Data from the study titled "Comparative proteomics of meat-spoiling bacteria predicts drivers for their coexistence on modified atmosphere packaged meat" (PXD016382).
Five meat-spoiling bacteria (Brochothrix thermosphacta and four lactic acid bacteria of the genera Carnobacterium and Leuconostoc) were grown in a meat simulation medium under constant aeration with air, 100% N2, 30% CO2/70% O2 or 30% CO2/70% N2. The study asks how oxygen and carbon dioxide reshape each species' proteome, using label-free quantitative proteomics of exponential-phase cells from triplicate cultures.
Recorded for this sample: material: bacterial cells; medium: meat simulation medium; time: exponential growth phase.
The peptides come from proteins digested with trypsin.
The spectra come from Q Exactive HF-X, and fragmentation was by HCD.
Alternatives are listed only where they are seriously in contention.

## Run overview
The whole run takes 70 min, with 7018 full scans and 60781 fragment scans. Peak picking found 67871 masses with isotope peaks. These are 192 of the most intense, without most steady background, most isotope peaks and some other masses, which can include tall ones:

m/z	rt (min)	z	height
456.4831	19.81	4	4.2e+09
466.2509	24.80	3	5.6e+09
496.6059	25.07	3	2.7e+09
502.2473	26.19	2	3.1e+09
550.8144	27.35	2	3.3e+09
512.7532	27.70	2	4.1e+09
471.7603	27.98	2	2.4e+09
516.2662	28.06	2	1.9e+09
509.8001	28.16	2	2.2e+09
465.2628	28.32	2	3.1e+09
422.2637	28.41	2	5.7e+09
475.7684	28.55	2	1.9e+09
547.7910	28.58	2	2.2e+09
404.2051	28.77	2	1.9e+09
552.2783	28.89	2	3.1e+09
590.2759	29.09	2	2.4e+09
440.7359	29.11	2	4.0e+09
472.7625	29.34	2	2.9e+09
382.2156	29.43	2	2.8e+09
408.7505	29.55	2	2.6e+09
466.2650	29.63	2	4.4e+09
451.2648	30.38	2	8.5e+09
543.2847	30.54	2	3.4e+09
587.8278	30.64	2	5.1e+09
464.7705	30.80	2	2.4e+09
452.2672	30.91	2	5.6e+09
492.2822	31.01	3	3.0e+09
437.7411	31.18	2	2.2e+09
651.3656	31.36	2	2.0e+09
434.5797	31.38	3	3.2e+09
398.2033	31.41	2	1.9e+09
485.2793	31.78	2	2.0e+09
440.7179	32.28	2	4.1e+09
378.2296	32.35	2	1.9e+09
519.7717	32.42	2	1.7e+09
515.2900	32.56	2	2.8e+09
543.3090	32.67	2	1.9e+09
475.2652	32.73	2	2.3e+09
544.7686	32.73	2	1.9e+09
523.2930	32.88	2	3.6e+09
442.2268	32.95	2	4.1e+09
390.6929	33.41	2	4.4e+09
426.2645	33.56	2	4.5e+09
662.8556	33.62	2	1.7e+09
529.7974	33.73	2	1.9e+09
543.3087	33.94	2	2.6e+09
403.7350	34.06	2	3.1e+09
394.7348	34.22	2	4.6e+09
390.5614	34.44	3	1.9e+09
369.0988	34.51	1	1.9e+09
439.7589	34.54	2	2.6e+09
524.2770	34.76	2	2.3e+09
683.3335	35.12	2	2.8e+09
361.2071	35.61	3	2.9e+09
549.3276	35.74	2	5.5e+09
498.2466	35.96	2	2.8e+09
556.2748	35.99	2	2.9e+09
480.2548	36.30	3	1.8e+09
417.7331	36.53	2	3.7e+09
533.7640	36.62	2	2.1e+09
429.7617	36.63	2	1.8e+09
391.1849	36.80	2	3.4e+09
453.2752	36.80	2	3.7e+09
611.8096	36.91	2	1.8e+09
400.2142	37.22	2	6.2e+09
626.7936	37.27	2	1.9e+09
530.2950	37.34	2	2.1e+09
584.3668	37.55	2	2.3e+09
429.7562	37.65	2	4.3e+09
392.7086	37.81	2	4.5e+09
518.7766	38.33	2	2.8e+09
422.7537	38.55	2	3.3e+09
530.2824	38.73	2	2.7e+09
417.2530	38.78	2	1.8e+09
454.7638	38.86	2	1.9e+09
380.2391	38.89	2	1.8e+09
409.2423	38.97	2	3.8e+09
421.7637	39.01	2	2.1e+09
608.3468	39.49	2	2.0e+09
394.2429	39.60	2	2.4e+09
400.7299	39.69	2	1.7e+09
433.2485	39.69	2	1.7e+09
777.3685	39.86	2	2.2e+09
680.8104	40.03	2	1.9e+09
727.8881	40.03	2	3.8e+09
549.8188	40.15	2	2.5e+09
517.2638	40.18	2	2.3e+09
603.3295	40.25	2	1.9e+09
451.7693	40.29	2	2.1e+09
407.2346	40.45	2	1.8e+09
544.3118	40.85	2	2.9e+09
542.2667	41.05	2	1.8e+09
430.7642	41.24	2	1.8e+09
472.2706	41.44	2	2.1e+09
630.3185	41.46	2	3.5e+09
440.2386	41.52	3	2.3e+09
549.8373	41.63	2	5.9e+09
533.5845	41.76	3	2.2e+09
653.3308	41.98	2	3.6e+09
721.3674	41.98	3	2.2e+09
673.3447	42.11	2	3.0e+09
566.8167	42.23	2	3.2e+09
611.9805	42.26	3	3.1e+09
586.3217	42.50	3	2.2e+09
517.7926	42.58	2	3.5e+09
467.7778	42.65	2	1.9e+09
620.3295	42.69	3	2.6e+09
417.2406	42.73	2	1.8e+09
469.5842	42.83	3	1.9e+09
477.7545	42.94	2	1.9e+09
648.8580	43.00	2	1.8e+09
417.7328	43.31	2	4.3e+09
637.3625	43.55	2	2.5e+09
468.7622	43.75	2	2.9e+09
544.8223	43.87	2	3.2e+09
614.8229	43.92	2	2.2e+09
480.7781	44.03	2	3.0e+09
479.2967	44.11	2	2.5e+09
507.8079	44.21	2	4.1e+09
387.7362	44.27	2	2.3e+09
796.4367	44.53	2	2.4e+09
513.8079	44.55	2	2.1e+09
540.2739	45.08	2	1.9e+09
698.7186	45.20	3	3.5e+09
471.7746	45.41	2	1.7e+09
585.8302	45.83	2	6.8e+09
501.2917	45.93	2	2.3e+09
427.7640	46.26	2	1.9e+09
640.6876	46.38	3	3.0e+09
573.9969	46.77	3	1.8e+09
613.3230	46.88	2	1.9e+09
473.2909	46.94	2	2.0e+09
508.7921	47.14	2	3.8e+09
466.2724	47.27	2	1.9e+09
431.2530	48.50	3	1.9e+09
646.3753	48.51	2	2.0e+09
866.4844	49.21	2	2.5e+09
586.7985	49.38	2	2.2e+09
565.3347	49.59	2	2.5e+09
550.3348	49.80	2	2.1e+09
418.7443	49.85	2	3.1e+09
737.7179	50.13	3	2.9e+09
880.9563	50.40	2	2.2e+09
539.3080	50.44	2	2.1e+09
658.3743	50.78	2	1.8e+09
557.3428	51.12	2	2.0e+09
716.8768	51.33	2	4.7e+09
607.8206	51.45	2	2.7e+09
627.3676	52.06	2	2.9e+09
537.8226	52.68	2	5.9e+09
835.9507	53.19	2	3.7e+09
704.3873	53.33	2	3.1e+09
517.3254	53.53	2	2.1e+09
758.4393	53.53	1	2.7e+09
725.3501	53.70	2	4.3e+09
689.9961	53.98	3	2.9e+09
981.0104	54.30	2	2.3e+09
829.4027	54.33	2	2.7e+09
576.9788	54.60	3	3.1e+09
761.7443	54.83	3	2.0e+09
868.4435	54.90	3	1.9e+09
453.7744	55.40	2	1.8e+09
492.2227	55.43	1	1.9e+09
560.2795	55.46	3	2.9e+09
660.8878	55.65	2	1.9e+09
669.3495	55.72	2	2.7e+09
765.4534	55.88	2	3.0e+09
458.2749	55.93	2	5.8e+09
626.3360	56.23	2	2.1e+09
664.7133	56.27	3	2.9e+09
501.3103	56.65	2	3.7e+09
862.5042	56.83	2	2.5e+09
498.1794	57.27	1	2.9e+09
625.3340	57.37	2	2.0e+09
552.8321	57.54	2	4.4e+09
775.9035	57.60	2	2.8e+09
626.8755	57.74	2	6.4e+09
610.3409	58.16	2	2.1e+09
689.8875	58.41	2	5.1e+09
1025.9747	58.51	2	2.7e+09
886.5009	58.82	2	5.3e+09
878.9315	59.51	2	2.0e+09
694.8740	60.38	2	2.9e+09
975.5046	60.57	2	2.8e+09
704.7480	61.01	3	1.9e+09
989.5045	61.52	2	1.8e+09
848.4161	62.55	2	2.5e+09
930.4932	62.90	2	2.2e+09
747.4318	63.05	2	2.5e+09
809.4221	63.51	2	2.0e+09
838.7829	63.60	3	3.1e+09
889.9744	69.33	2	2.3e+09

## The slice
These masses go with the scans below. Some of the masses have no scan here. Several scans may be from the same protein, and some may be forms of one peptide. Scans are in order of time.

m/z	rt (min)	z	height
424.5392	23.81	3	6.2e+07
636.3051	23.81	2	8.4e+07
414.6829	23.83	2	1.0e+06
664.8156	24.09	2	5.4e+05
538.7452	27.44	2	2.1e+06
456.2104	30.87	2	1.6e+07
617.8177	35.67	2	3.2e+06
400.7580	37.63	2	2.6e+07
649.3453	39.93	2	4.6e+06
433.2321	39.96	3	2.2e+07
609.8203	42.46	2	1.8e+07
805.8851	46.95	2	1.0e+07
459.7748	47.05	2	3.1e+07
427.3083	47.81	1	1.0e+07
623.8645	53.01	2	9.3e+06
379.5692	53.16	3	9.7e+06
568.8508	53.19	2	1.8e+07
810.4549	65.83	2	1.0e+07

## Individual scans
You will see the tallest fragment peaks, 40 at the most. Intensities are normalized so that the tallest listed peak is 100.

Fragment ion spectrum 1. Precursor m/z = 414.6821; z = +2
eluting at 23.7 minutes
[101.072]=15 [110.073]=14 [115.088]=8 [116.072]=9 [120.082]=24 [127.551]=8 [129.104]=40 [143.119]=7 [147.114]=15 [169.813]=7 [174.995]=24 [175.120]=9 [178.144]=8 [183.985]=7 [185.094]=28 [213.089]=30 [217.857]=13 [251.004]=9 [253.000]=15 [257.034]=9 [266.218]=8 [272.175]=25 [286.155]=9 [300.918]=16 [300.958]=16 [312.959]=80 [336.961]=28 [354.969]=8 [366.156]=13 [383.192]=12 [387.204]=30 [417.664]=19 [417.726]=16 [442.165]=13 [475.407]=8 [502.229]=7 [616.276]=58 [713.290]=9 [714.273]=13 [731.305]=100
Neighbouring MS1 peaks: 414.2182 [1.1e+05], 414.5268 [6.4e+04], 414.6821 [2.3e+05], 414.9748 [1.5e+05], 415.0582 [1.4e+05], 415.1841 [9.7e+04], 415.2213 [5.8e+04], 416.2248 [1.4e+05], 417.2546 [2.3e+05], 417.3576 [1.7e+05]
Call: PDNDDRP
P(correct): 99%
Peaks accounted for:
[101.072]=15 [unknown] [110.073]=14 [unknown] [115.088]=8 [unknown] [116.072]=9 [y_1] [120.082]=24 [unknown] [127.551]=8 [unknown] [129.104]=40 [unknown] [143.119]=7 [unknown] [147.114]=15 [unknown] [169.813]=7 [unknown] [174.995]=24 [unknown] [175.120]=9 [unknown] [178.144]=8 [unknown] [183.985]=7 [unknown] [185.094]=28 [a_2] [213.089]=30 [b_2] [217.857]=13 [unknown] [251.004]=9 [unknown] [253.000]=15 [unknown] [257.034]=9 [unknown] [266.218]=8 [unknown] [272.175]=25 [y_2] [286.155]=9 [unknown] [300.918]=16 [unknown] [300.958]=16 [unknown] [312.959]=80 [unknown] [336.961]=28 [unknown] [354.969]=8 [unknown] [366.156]=13 [y_6 2+] [383.192]=12 [unknown] [387.204]=30 [y_3] [417.664]=19 [unknown] [417.726]=16 [unknown] [442.165]=13 [b_4] [475.407]=8 [unknown] [502.229]=7 [y_4] [616.276]=58 [y_5] [713.290]=9 [b_6] [714.273]=13 [y_6-NH3] [731.305]=100 [y_6]

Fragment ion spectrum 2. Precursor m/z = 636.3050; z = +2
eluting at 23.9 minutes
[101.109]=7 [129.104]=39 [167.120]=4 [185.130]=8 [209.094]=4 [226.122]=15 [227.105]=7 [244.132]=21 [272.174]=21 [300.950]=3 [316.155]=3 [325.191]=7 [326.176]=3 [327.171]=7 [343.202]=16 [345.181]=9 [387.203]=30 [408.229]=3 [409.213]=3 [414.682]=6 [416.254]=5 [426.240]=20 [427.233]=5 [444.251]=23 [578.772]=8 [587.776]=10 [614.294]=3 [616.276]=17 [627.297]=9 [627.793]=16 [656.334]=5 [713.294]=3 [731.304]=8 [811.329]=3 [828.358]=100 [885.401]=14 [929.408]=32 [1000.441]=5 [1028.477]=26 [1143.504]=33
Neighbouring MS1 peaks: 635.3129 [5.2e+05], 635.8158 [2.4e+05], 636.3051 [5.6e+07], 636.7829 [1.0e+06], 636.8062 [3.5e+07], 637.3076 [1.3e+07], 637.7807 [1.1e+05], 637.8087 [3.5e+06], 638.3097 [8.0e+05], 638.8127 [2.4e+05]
Compared with scan 1, this peptide measures about 443.25 Da heavier. The two peak together, so the shorter may have broken off the longer in the ion source. Shared peaks include that scan's y_2, y_3, y_5 and y_6. Shifted by that mass: that scan's b_2 to 656.334 (b_6 here), b_4 to 885.401 (b_8 here).
Call: KDVTPDNDDRP
P(correct): 99%
Peaks accounted for:
[101.109]=7 [a_1] [129.104]=39 [unknown] [167.120]=4 [unknown] [185.130]=8 [unknown] [209.094]=4 [unknown] [226.122]=15 [b_2-H2O] [227.105]=7 [b_2-NH3] [244.132]=21 [b_2] [272.174]=21 [y_2] [300.950]=3 [unknown] [316.155]=3 [internal-DVT] [325.191]=7 [b_3-H2O] [326.176]=3 [b_3-NH3] [327.171]=7 [unknown] [343.202]=16 [b_3] [345.181]=9 [unknown] [387.203]=30 [y_3] [408.229]=3 [unknown] [409.213]=3 [unknown] [414.682]=6 [y_7 2+] [416.254]=5 [a_4] [426.240]=20 [b_4-H2O] [427.233]=5 [unknown] [444.251]=23 [b_4] [578.772]=8 [b_10 2+] [587.776]=10 [unknown] [614.294]=3 [unknown] [616.276]=17 [y_5] [627.297]=9 [precursor-H2O 2+] [627.793]=16 [precursor-NH3 2+] [656.334]=5 [b_6] [713.294]=3 [y_6-H2O] [731.304]=8 [y_6] [811.329]=3 [y_7-NH3] [828.358]=100 [y_7] [885.401]=14 [b_8] [929.408]=32 [y_8] [1000.441]=5 [b_9] [1028.477]=26 [y_9] [1143.504]=33 [y_10]

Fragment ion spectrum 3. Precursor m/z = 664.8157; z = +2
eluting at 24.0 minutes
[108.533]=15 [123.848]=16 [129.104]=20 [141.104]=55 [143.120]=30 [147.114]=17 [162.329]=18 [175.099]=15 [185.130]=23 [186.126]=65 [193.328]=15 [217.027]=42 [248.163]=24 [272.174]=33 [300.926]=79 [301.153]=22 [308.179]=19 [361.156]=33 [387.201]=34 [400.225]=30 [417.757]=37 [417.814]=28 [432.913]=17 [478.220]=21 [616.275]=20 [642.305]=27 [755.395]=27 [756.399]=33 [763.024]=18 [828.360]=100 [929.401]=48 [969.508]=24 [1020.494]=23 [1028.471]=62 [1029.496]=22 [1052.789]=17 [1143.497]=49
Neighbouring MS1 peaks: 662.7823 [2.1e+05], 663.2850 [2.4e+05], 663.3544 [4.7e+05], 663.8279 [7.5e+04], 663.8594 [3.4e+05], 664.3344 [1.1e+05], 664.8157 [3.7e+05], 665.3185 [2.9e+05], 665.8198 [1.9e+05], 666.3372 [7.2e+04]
Against scan 2, the neutral mass is about 57.02 Da heavier. Shared peaks include scan 2's y_2, y_3, y_5, y_7, y_8, y_9 and y_10. Shifted by that mass: scan 2's b_2 to 301.153, b_3 to 400.225.
Call: [Carbamidomethyl]-KDVTPDNDDRP
P(correct): 80%
Lower-ranked matches: K[Carbamidomethyl]DVTPDNDDRP - 10%
Too few site-determining ions to place the modification firmly.
Fragments explained for the leading candidate:
[108.533]=15 [unknown] [123.848]=16 [unknown] [129.104]=20 [unknown] [141.104]=55 [unknown] [143.120]=30 [unknown] [147.114]=17 [unknown] [162.329]=18 [unknown] [175.099]=15 [unknown] [185.130]=23 [unknown] [186.126]=65 [b_1] [193.328]=15 [unknown] [217.027]=42 [unknown] [248.163]=24 [unknown] [272.174]=33 [y_2] [300.926]=79 [unknown] [301.153]=22 [b_2] [308.179]=19 [unknown] [361.156]=33 [unknown] [387.201]=34 [y_3] [400.225]=30 [b_3] [417.757]=37 [unknown] [417.814]=28 [unknown] [432.913]=17 [unknown] [478.220]=21 [unknown] [616.275]=20 [y_5] [642.305]=27 [unknown] [755.395]=27 [unknown] [756.399]=33 [unknown] [763.024]=18 [unknown] [828.360]=100 [y_7] [929.401]=48 [y_8] [969.508]=24 [unknown] [1020.494]=23 [unknown] [1028.471]=62 [y_9] [1029.496]=22 [unknown] [1052.789]=17 [unknown] [1143.497]=49 [y_10]

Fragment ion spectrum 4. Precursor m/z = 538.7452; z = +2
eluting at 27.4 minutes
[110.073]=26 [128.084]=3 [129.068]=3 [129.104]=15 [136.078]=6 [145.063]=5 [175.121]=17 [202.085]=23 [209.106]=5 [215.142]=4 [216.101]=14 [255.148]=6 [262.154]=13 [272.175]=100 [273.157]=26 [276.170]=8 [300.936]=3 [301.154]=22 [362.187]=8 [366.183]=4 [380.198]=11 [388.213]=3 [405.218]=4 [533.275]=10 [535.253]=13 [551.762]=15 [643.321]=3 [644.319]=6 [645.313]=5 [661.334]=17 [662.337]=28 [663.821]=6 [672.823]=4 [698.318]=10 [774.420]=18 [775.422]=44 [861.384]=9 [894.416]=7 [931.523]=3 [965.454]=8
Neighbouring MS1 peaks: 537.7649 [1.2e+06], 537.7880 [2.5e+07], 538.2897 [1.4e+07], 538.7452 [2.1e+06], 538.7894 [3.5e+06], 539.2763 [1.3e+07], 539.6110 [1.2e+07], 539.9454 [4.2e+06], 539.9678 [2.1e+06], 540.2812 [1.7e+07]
Call: TNYYSADSR
P(correct): 99%
Peaks accounted for:
[110.073]=26 [unknown] [128.084]=3 [unknown] [129.068]=3 [unknown] [129.104]=15 [unknown] [136.078]=6 [imm Y] [145.063]=5 [unknown] [175.121]=17 [y_1] [202.085]=23 [unknown] [209.106]=5 [unknown] [215.142]=4 [unknown] [216.101]=14 [b_2] [255.148]=6 [unknown] [262.154]=13 [y_2] [272.175]=100 [unknown] [273.157]=26 [unknown] [276.170]=8 [unknown] [300.936]=3 [unknown] [301.154]=22 [unknown] [362.187]=8 [unknown] [366.183]=4 [unknown] [380.198]=11 [unknown] [388.213]=3 [unknown] [405.218]=4 [unknown] [533.275]=10 [unknown] [535.253]=13 [y_5] [551.762]=15 [unknown] [643.321]=3 [unknown] [644.319]=6 [unknown] [645.313]=5 [unknown] [661.334]=17 [unknown] [662.337]=28 [unknown] [663.821]=6 [unknown] [672.823]=4 [unknown] [698.318]=10 [y_6] [774.420]=18 [unknown] [775.422]=44 [unknown] [861.384]=9 [y_7] [894.416]=7 [unknown] [931.523]=3 [unknown] [965.454]=8 [unknown]
Likely also present: SGGVIQQETR/2 at m/z 537.79, with b_2 145.063, b_3 202.085, y_2 276.170, b_4 301.154, y_4 533.275, y_5 661.334, y_6 774.420

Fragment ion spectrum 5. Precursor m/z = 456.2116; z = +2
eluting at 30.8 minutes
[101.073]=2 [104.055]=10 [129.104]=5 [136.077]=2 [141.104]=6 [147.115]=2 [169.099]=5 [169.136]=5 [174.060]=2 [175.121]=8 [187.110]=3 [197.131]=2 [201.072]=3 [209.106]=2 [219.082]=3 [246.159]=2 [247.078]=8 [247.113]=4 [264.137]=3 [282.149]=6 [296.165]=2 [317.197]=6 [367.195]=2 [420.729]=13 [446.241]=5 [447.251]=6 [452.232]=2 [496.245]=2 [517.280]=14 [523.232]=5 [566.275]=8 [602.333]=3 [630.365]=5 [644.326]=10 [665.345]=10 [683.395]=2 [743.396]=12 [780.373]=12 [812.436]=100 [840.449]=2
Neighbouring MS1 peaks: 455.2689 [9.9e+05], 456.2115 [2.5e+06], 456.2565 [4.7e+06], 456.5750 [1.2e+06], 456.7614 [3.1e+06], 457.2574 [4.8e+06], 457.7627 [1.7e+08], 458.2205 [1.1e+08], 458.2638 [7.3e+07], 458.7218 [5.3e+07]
Call: MDVNNYR
P(correct): 99%
Peaks accounted for:
[101.073]=2 [unknown] [104.055]=10 [imm M] [129.104]=5 [unknown] [136.077]=2 [imm Y] [141.104]=6 [unknown] [147.115]=2 [unknown] [169.099]=5 [unknown] [169.136]=5 [unknown] [174.060]=2 [unknown] [175.121]=8 [y_1] [187.110]=3 [unknown] [197.131]=2 [unknown] [201.072]=3 [unknown] [209.106]=2 [unknown] [219.082]=3 [a_2] [246.159]=2 [unknown] [247.078]=8 [b_2] [247.113]=4 [unknown] [264.137]=3 [unknown] [282.149]=6 [unknown] [296.165]=2 [unknown] [317.197]=6 [unknown] [367.195]=2 [unknown] [420.729]=13 [unknown] [446.241]=5 [unknown] [447.251]=6 [unknown] [452.232]=2 [y_3] [496.245]=2 [unknown] [517.280]=14 [unknown] [523.232]=5 [unknown] [566.275]=8 [y_4] [602.333]=3 [unknown] [630.365]=5 [unknown] [644.326]=10 [unknown] [665.345]=10 [y_5] [683.395]=2 [unknown] [743.396]=12 [unknown] [780.373]=12 [y_6] [812.436]=100 [unknown] [840.449]=2 [unknown]

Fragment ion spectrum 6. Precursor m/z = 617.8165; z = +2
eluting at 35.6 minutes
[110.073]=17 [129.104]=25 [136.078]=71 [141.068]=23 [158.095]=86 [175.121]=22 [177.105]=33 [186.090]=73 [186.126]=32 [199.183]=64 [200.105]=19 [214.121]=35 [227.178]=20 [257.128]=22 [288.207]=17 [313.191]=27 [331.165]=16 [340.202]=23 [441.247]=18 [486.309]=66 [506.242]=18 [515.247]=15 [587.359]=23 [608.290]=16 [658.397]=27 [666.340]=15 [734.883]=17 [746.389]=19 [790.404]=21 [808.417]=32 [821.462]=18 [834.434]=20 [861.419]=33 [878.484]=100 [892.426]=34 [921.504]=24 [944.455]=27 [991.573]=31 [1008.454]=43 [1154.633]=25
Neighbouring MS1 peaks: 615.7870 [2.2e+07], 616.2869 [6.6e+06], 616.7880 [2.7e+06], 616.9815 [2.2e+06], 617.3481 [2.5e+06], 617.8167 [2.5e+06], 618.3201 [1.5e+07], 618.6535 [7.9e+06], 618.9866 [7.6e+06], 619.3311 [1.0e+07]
Call: LIM[Oxidation]DSDLQGAR
P(correct): 90%
Peaks accounted for:
[110.073]=17 [unknown] [129.104]=25 [unknown] [136.078]=71 [unknown] [141.068]=23 [unknown] [158.095]=86 [y_1-NH3] [175.121]=22 [y_1] [177.105]=33 [unknown] [186.090]=73 [unknown] [186.126]=32 [unknown] [199.183]=64 [a_2] [200.105]=19 [unknown] [214.121]=35 [unknown] [227.178]=20 [b_2] [257.128]=22 [internal-QGA] [288.207]=17 [unknown] [313.191]=27 [unknown] [331.165]=16 [unknown] [340.202]=23 [unknown] [441.247]=18 [unknown] [486.309]=66 [unknown] [506.242]=18 [unknown] [515.247]=15 [unknown] [587.359]=23 [unknown] [608.290]=16 [unknown] [658.397]=27 [unknown] [666.340]=15 [unknown] [734.883]=17 [unknown] [746.389]=19 [y_7] [790.404]=21 [unknown] [808.417]=32 [unknown] [821.462]=18 [unknown] [834.434]=20 [unknown] [861.419]=33 [y_8] [878.484]=100 [unknown] [892.426]=34 [unknown] [921.504]=24 [unknown] [944.455]=27 [y_9-CH4SO] [991.573]=31 [unknown] [1008.454]=43 [y_9] [1154.633]=25 [unknown]

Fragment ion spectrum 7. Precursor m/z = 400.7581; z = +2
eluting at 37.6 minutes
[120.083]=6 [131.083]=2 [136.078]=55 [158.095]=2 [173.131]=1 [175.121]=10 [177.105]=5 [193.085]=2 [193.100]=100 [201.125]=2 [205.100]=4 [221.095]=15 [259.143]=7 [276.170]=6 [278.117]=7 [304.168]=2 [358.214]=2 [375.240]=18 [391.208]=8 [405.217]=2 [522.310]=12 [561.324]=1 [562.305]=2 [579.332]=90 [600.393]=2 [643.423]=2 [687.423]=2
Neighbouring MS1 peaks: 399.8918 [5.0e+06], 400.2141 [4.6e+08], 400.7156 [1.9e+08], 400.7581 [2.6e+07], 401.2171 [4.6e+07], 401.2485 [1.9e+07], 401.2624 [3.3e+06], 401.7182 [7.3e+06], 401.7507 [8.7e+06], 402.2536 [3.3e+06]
Call: LSNLVVR
P(correct): 90%
Peaks accounted for:
[120.083]=6 [unknown] [131.083]=2 [unknown] [136.078]=55 [unknown] [158.095]=2 [y_1-NH3] [173.131]=1 [a_2] [175.121]=10 [y_1] [177.105]=5 [unknown] [193.085]=2 [unknown] [193.100]=100 [unknown] [201.125]=2 [b_2] [205.100]=4 [unknown] [221.095]=15 [unknown] [259.143]=7 [unknown] [276.170]=6 [unknown] [278.117]=7 [unknown] [304.168]=2 [unknown] [358.214]=2 [unknown] [375.240]=18 [unknown] [391.208]=8 [unknown] [405.217]=2 [unknown] [522.310]=12 [unknown] [561.324]=1 [unknown] [562.305]=2 [unknown] [579.332]=90 [unknown] [600.393]=2 [y_5] [643.423]=2 [unknown] [687.423]=2 [y_6]

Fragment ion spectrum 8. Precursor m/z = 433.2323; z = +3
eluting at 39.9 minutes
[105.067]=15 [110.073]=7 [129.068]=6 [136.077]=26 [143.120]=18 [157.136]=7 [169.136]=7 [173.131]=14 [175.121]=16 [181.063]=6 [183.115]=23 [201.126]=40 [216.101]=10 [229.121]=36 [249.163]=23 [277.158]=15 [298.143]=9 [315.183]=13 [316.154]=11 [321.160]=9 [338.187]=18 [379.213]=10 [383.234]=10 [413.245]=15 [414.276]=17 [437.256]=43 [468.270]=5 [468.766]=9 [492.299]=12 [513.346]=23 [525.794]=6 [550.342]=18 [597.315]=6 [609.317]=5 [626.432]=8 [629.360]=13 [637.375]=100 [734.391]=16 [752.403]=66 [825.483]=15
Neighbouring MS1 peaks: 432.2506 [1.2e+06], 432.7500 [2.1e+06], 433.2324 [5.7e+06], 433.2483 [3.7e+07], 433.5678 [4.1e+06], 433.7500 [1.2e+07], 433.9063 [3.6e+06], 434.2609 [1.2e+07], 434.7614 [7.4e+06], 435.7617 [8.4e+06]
Call: SQEQPVHIFGR
P(correct): 99%
Peaks accounted for:
[105.067]=15 [unknown] [110.073]=7 [imm H] [129.068]=6 [unknown] [136.077]=26 [unknown] [143.120]=18 [unknown] [157.136]=7 [unknown] [169.136]=7 [unknown] [173.131]=14 [unknown] [175.121]=16 [y_1] [181.063]=6 [unknown] [183.115]=23 [unknown] [201.126]=40 [unknown] [216.101]=10 [b_2] [229.121]=36 [unknown] [249.163]=23 [unknown] [277.158]=15 [unknown] [298.143]=9 [unknown] [315.183]=13 [y_5 2+] [316.154]=11 [unknown] [321.160]=9 [unknown] [338.187]=18 [unknown] [379.213]=10 [y_3] [383.234]=10 [unknown] [413.245]=15 [y_7 2+] [414.276]=17 [unknown] [437.256]=43 [unknown] [468.270]=5 [unknown] [468.766]=9 [y_8-NH3 2+] [492.299]=12 [y_4] [513.346]=23 [unknown] [525.794]=6 [unknown] [550.342]=18 [unknown] [597.315]=6 [y_10-NH3 2+] [609.317]=5 [unknown] [626.432]=8 [unknown] [629.360]=13 [y_5] [637.375]=100 [unknown] [734.391]=16 [unknown] [752.403]=66 [unknown] [825.483]=15 [y_7]
Likely also present: LDSLVYR/2 at m/z 433.25, with b_2 229.121, b_3 316.154, y_2 338.187, y_3 437.256, y_4 550.342, y_5 637.375, y_6 752.403

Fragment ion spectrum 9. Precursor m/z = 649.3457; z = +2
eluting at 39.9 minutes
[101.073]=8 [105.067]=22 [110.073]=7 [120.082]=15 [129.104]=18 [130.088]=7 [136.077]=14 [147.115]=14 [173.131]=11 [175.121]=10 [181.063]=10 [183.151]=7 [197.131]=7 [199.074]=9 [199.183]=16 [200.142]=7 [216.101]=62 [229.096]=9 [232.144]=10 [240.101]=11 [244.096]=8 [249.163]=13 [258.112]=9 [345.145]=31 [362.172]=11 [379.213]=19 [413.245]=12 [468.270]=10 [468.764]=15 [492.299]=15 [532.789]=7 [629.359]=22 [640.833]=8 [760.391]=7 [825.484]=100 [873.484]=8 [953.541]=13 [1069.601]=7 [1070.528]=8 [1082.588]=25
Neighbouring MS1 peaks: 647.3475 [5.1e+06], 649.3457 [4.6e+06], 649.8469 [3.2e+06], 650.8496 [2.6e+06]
The same neutral mass as scan 8, in a different charge state and at about the same time. Shared peaks include that scan's b_2, y_1, y_3, y_4, y_5, y_7 and y_7 2+.
Call: SQEQPVHIFGR
P(correct): 99%
Peaks accounted for:
[101.073]=8 [imm Q] [105.067]=22 [unknown] [110.073]=7 [imm H] [120.082]=15 [imm F] [129.104]=18 [unknown] [130.088]=7 [unknown] [136.077]=14 [unknown] [147.115]=14 [unknown] [173.131]=11 [unknown] [175.121]=10 [y_1] [181.063]=10 [unknown] [183.151]=7 [unknown] [197.131]=7 [internal-PV] [199.074]=9 [b_2-NH3] [199.183]=16 [unknown] [200.142]=7 [unknown] [216.101]=62 [b_2] [229.096]=9 [unknown] [232.144]=10 [y_2] [240.101]=11 [internal-QE-H2O] [244.096]=8 [unknown] [249.163]=13 [unknown] [258.112]=9 [internal-QE] [345.145]=31 [b_3] [362.172]=11 [unknown] [379.213]=19 [y_3] [413.245]=12 [y_7 2+] [468.270]=10 [unknown] [468.764]=15 [y_8-NH3 2+] [492.299]=15 [y_4] [532.789]=7 [y_9-H2O 2+] [629.359]=22 [y_5] [640.833]=8 [precursor-NH3 2+] [760.391]=7 [unknown] [825.484]=100 [y_7] [873.484]=8 [unknown] [953.541]=13 [y_8] [1069.601]=7 [unknown] [1070.528]=8 [unknown] [1082.588]=25 [y_9]

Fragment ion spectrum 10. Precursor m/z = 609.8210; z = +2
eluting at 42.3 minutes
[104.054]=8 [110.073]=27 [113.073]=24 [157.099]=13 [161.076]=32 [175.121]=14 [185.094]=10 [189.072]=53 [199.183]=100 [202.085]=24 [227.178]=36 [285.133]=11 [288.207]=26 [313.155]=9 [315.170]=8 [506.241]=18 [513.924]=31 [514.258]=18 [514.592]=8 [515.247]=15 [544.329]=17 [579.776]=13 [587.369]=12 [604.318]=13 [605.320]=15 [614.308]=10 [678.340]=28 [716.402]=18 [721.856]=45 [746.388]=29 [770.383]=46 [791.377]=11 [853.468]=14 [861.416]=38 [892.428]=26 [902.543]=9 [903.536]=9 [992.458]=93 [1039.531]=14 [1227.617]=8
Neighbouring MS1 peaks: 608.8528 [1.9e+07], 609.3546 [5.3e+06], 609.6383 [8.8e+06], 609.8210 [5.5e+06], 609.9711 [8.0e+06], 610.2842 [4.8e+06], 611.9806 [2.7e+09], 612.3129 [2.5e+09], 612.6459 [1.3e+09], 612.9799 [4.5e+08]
Relative to scan 6, the neutral mass is about 15.99 Da lighter. Recurring here: that scan's b_2, y_1, y_7 and y_8. Shifted by that mass: scan 6's y_9 to 992.458.
Call: LIMDSDLQGAR
P(correct): 99%
Peaks accounted for:
[104.054]=8 [imm M] [110.073]=27 [unknown] [113.073]=24 [unknown] [157.099]=13 [unknown] [161.076]=32 [unknown] [175.121]=14 [y_1] [185.094]=10 [unknown] [189.072]=53 [unknown] [199.183]=100 [a_2] [202.085]=24 [unknown] [227.178]=36 [b_2] [285.133]=11 [unknown] [288.207]=26 [unknown] [313.155]=9 [unknown] [315.170]=8 [unknown] [506.241]=18 [unknown] [513.924]=31 [unknown] [514.258]=18 [unknown] [514.592]=8 [unknown] [515.247]=15 [unknown] [544.329]=17 [y_5] [579.776]=13 [unknown] [587.369]=12 [unknown] [604.318]=13 [unknown] [605.320]=15 [unknown] [614.308]=10 [unknown] [678.340]=28 [unknown] [716.402]=18 [unknown] [721.856]=45 [unknown] [746.388]=29 [y_7] [770.383]=46 [b_7-H2O] [791.377]=11 [unknown] [853.468]=14 [unknown] [861.416]=38 [y_8] [892.428]=26 [unknown] [902.543]=9 [unknown] [903.536]=9 [unknown] [992.458]=93 [y_9] [1039.531]=14 [unknown] [1227.617]=8 [unknown]
Likely also present: GMVPSGASTGEHEAVELR/3 at m/z 609.64, with b_2 189.072, y_2 288.207, y_6 716.402, y_7 853.468, y_9 1039.531, y_11 1227.617

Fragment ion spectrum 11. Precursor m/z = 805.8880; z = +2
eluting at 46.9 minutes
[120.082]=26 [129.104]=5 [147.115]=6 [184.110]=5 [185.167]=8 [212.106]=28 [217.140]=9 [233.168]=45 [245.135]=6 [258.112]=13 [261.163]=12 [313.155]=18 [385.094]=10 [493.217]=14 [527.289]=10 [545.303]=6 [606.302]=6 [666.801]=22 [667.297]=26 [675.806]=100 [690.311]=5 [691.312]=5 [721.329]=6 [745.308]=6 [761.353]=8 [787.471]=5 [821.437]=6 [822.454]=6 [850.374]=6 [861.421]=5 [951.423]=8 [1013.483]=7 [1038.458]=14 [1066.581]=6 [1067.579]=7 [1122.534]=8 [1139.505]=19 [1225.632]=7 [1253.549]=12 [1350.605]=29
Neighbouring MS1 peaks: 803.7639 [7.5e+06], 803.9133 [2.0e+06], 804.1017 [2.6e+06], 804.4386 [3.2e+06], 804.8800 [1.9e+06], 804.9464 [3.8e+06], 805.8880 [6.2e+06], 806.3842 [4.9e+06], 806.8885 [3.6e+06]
Call: unassigned

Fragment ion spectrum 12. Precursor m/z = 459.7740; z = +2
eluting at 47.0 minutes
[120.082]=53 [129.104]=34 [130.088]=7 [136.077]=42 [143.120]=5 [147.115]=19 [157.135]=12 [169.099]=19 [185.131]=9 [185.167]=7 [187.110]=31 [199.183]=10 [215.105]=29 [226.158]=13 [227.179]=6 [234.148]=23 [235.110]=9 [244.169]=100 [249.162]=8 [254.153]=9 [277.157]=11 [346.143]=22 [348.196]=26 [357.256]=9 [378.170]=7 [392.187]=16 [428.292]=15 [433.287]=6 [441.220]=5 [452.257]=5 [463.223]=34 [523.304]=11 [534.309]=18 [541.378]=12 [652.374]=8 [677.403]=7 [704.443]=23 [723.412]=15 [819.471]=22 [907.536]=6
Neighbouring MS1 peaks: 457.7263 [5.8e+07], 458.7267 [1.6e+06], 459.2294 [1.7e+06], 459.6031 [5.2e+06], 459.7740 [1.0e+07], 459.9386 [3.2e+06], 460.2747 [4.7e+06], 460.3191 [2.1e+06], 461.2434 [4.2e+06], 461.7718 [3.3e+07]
Call: VDYLAIPK
P(correct): 99%
Peaks accounted for:
[120.082]=53 [unknown] [129.104]=34 [y_1-H2O] [130.088]=7 [y_1-NH3] [136.077]=42 [imm Y] [143.120]=5 [unknown] [147.115]=19 [y_1] [157.135]=12 [internal-LA-CO] [169.099]=19 [unknown] [185.131]=9 [internal-LA] [185.167]=7 [unknown] [187.110]=31 [a_2] [199.183]=10 [unknown] [215.105]=29 [b_2] [226.158]=13 [y_2-H2O] [227.179]=6 [unknown] [234.148]=23 [unknown] [235.110]=9 [unknown] [244.169]=100 [y_2] [249.162]=8 [internal-YL-CO] [254.153]=9 [unknown] [277.157]=11 [internal-YL] [346.143]=22 [unknown] [348.196]=26 [internal-YLA] [357.256]=9 [y_3] [378.170]=7 [b_3] [392.187]=16 [internal-DYL] [428.292]=15 [y_4] [433.287]=6 [unknown] [441.220]=5 [unknown] [452.257]=5 [unknown] [463.223]=34 [internal-DYLA] [523.304]=11 [unknown] [534.309]=18 [unknown] [541.378]=12 [y_5] [652.374]=8 [unknown] [677.403]=7 [unknown] [704.443]=23 [y_6] [723.412]=15 [unknown] [819.471]=22 [y_7] [907.536]=6 [unknown]

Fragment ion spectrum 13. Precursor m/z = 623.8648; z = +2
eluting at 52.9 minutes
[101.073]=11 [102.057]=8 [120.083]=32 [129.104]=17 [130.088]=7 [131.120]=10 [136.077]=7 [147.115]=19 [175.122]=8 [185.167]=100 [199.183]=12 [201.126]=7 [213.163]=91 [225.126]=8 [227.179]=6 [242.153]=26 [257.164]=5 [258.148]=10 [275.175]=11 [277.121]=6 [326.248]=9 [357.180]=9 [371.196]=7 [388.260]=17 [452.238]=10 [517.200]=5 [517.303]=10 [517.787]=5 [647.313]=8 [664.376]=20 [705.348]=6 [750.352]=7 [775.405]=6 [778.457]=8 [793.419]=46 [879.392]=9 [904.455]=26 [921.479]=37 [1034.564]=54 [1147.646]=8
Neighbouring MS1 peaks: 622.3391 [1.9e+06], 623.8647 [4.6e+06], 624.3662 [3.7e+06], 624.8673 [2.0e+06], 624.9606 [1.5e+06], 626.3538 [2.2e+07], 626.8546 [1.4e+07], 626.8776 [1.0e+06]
Call: VLLQEFELQK
P(correct): 99%
Peaks accounted for:
[101.073]=11 [imm Q] [102.057]=8 [imm E] [120.083]=32 [imm F] [129.104]=17 [y_1-H2O] [130.088]=7 [y_1-NH3] [131.120]=10 [unknown] [136.077]=7 [unknown] [147.115]=19 [y_1] [175.122]=8 [unknown] [185.167]=100 [a_2] [199.183]=12 [internal-LL-CO] [201.126]=7 [unknown] [213.163]=91 [b_2] [225.126]=8 [unknown] [227.179]=6 [internal-LL] [242.153]=26 [internal-LQ] [257.164]=5 [y_2-H2O] [258.148]=10 [y_2-NH3] [275.175]=11 [y_2] [277.121]=6 [internal-EF] [326.248]=9 [b_3] [357.180]=9 [unknown] [371.196]=7 [internal-LQE] [388.260]=17 [y_3] [452.238]=10 [y_7-H2O 2+] [517.200]=5 [unknown] [517.303]=10 [y_4] [517.787]=5 [y_8 2+] [647.313]=8 [unknown] [664.376]=20 [y_5] [705.348]=6 [unknown] [750.352]=7 [unknown] [775.405]=6 [y_6-H2O] [778.457]=8 [unknown] [793.419]=46 [y_6] [879.392]=9 [unknown] [904.455]=26 [y_7-NH3] [921.479]=37 [y_7] [1034.564]=54 [y_8] [1147.646]=8 [y_9]

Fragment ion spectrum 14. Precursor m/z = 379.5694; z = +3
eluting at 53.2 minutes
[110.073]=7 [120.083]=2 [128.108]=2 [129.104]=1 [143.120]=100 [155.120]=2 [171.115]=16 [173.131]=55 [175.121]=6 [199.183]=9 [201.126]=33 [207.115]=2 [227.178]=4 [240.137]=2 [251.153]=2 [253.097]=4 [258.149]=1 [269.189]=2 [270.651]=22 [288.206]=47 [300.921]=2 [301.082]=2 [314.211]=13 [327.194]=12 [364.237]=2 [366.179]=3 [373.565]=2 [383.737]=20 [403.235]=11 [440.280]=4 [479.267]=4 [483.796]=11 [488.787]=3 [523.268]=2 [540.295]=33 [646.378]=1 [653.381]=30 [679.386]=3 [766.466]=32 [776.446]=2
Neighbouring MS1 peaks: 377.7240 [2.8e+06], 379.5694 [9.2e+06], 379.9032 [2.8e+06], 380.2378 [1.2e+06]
Call: GLSILLHDLR
P(correct): 99%
Peaks accounted for:
[110.073]=7 [imm H] [120.083]=2 [unknown] [128.108]=2 [unknown] [129.104]=1 [unknown] [143.120]=100 [a_2] [155.120]=2 [unknown] [171.115]=16 [b_2] [173.131]=55 [internal-LS-CO] [175.121]=6 [y_1] [199.183]=9 [internal-IL-CO] [201.126]=33 [internal-LS] [207.115]=2 [unknown] [227.178]=4 [internal-IL] [240.137]=2 [b_3-H2O] [251.153]=2 [internal-LH] [253.097]=4 [internal-HD] [258.149]=1 [b_3] [269.189]=2 [unknown] [270.651]=22 [y_4 2+] [288.206]=47 [y_2] [300.921]=2 [unknown] [301.082]=2 [unknown] [314.211]=13 [internal-LSI] [327.194]=12 [y_5 2+] [364.237]=2 [internal-LLH] [366.179]=3 [internal-LHD] [373.565]=2 [precursor-H2O 3+] [383.737]=20 [y_6 2+] [403.235]=11 [y_3] [440.280]=4 [y_7 2+] [479.267]=4 [internal-LLHD] [483.796]=11 [y_8 2+] [488.787]=3 [unknown] [523.268]=2 [y_4-NH3] [540.295]=33 [y_4] [646.378]=1 [unknown] [653.381]=30 [y_5] [679.386]=3 [unknown] [766.466]=32 [y_6] [776.446]=2 [unknown]

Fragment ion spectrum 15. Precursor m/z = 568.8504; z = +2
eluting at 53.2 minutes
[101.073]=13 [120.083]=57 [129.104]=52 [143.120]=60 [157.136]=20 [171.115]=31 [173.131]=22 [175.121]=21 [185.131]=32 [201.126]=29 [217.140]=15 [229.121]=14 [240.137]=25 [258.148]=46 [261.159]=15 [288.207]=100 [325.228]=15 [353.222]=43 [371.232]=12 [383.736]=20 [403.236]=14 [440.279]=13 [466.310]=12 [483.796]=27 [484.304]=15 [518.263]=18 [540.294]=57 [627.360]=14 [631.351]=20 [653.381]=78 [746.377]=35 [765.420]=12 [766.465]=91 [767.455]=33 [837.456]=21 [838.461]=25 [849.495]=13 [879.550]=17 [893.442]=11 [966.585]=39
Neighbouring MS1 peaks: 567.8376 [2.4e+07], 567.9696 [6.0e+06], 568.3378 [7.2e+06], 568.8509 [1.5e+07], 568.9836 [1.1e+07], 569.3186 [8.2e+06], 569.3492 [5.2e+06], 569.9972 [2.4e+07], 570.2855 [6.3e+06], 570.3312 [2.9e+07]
The same neutral mass as scan 14, at another charge and at about the same time. Shared peaks include scan 14's y_2, y_3, y_4, y_5, y_6, y_6 2+, y_7 2+ and y_8 2+.
Call: GLSILLHDLR
P(correct): 99%
Peaks accounted for:
[101.073]=13 [unknown] [120.083]=57 [unknown] [129.104]=52 [unknown] [143.120]=60 [a_2] [157.136]=20 [unknown] [171.115]=31 [b_2] [173.131]=22 [internal-LS-CO] [175.121]=21 [y_1] [185.131]=32 [unknown] [201.126]=29 [internal-LS] [217.140]=15 [unknown] [229.121]=14 [internal-DL] [240.137]=25 [b_3-H2O] [258.148]=46 [b_3] [261.159]=15 [unknown] [288.207]=100 [y_2] [325.228]=15 [unknown] [353.222]=43 [b_4-H2O] [371.232]=12 [b_4] [383.736]=20 [y_6 2+] [403.236]=14 [y_3] [440.279]=13 [y_7 2+] [466.310]=12 [b_5-H2O] [483.796]=27 [y_8 2+] [484.304]=15 [unknown] [518.263]=18 [unknown] [540.294]=57 [y_4] [627.360]=14 [unknown] [631.351]=20 [unknown] [653.381]=78 [y_5] [746.377]=35 [unknown] [765.420]=12 [unknown] [766.465]=91 [y_6] [767.455]=33 [unknown] [837.456]=21 [unknown] [838.461]=25 [unknown] [849.495]=13 [b_8] [879.550]=17 [y_7] [893.442]=11 [unknown] [966.585]=39 [y_8]

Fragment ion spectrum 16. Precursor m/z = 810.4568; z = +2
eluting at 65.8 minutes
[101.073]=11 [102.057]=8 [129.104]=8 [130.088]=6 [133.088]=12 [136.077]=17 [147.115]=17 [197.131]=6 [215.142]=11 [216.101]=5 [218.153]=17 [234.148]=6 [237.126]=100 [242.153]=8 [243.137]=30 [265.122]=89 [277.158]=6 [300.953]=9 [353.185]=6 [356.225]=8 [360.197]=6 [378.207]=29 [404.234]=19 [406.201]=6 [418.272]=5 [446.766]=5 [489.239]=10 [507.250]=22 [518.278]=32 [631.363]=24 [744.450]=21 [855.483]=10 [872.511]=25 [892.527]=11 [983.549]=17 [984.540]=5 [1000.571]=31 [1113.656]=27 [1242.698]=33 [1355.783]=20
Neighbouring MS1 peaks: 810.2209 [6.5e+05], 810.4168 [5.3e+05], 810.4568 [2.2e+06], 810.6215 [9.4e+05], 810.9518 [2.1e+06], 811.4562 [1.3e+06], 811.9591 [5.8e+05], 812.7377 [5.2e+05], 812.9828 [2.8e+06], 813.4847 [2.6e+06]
Call: TYLELQQLLNWAK
P(correct): 99%
Peaks accounted for:
[101.073]=11 [imm Q] [102.057]=8 [imm E] [129.104]=8 [y_1-H2O] [130.088]=6 [y_1-NH3] [133.088]=12 [unknown] [136.077]=17 [imm Y] [147.115]=17 [y_1] [197.131]=6 [unknown] [215.142]=11 [internal-LE-CO] [216.101]=5 [unknown] [218.153]=17 [y_2] [234.148]=6 [unknown] [237.126]=100 [a_2] [242.153]=8 [internal-LQ] [243.137]=30 [internal-LE] [265.122]=89 [b_2] [277.158]=6 [internal-YL] [300.953]=9 [unknown] [353.185]=6 [unknown] [356.225]=8 [internal-LEL] [360.197]=6 [b_3-H2O] [378.207]=29 [b_3] [404.234]=19 [y_3] [406.201]=6 [internal-YLE] [418.272]=5 [unknown] [446.766]=5 [unknown] [489.239]=10 [b_4-H2O] [507.250]=22 [b_4] [518.278]=32 [y_4] [631.363]=24 [y_5] [744.450]=21 [y_6] [855.483]=10 [y_7-NH3] [872.511]=25 [y_7] [892.527]=11 [unknown] [983.549]=17 [y_8-NH3] [984.540]=5 [unknown] [1000.571]=31 [y_8] [1113.656]=27 [y_9] [1242.698]=33 [y_10] [1355.783]=20 [y_11]

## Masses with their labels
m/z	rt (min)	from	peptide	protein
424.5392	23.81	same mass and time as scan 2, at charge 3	KDVTPDNDDRP	PspC domain-containing protein (A0AB35FZ85)
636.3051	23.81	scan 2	KDVTPDNDDRP	PspC domain-containing protein (A0AB35FZ85)
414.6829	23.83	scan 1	PDNDDRP	PspC domain-containing protein (A0AB35FZ85)
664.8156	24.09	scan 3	[Carbamidomethyl]-KDVTPDNDDRP (site uncertain)	PspC domain-containing protein (A0AB35FZ85)
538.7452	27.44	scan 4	TNYYSADSR	PspC domain-containing protein (A0AB35FZ85)
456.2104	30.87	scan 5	MDVNNYR	murB
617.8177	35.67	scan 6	LIM[Oxidation]DSDLQGAR	murB
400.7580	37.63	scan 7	LSNLVVR	murB
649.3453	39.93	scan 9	SQEQPVHIFGR	murB
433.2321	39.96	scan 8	SQEQPVHIFGR	murB
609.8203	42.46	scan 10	LIMDSDLQGAR	murB
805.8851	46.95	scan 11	unlabelled	-
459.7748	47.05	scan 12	VDYLAIPK	murB
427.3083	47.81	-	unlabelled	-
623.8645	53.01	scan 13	VLLQEFELQK	Xaa-Pro dipeptidyl-peptidase (A0AB35G0V8)
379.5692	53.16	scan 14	GLSILLHDLR	murB
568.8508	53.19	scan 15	GLSILLHDLR	murB
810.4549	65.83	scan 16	TYLELQQLLNWAK	murB

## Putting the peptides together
- Scans 1, 2, 3 and 4: 3 peptides of PspC domain-containing protein (KII88_04075, A0AB35FZ85). These scans cover residues 68-87 of its 87 residues.
- Scans 5, 6, 7, 8, 9, 10, 12, 14, 15 and 16: 7 peptides of UDP-N-acetylenolpyruvoylglucosamine reductase (murB, A0ABS7V360). These scans cover residues 26-64, 70-79, 195-201 and 228-238 of its 292 residues.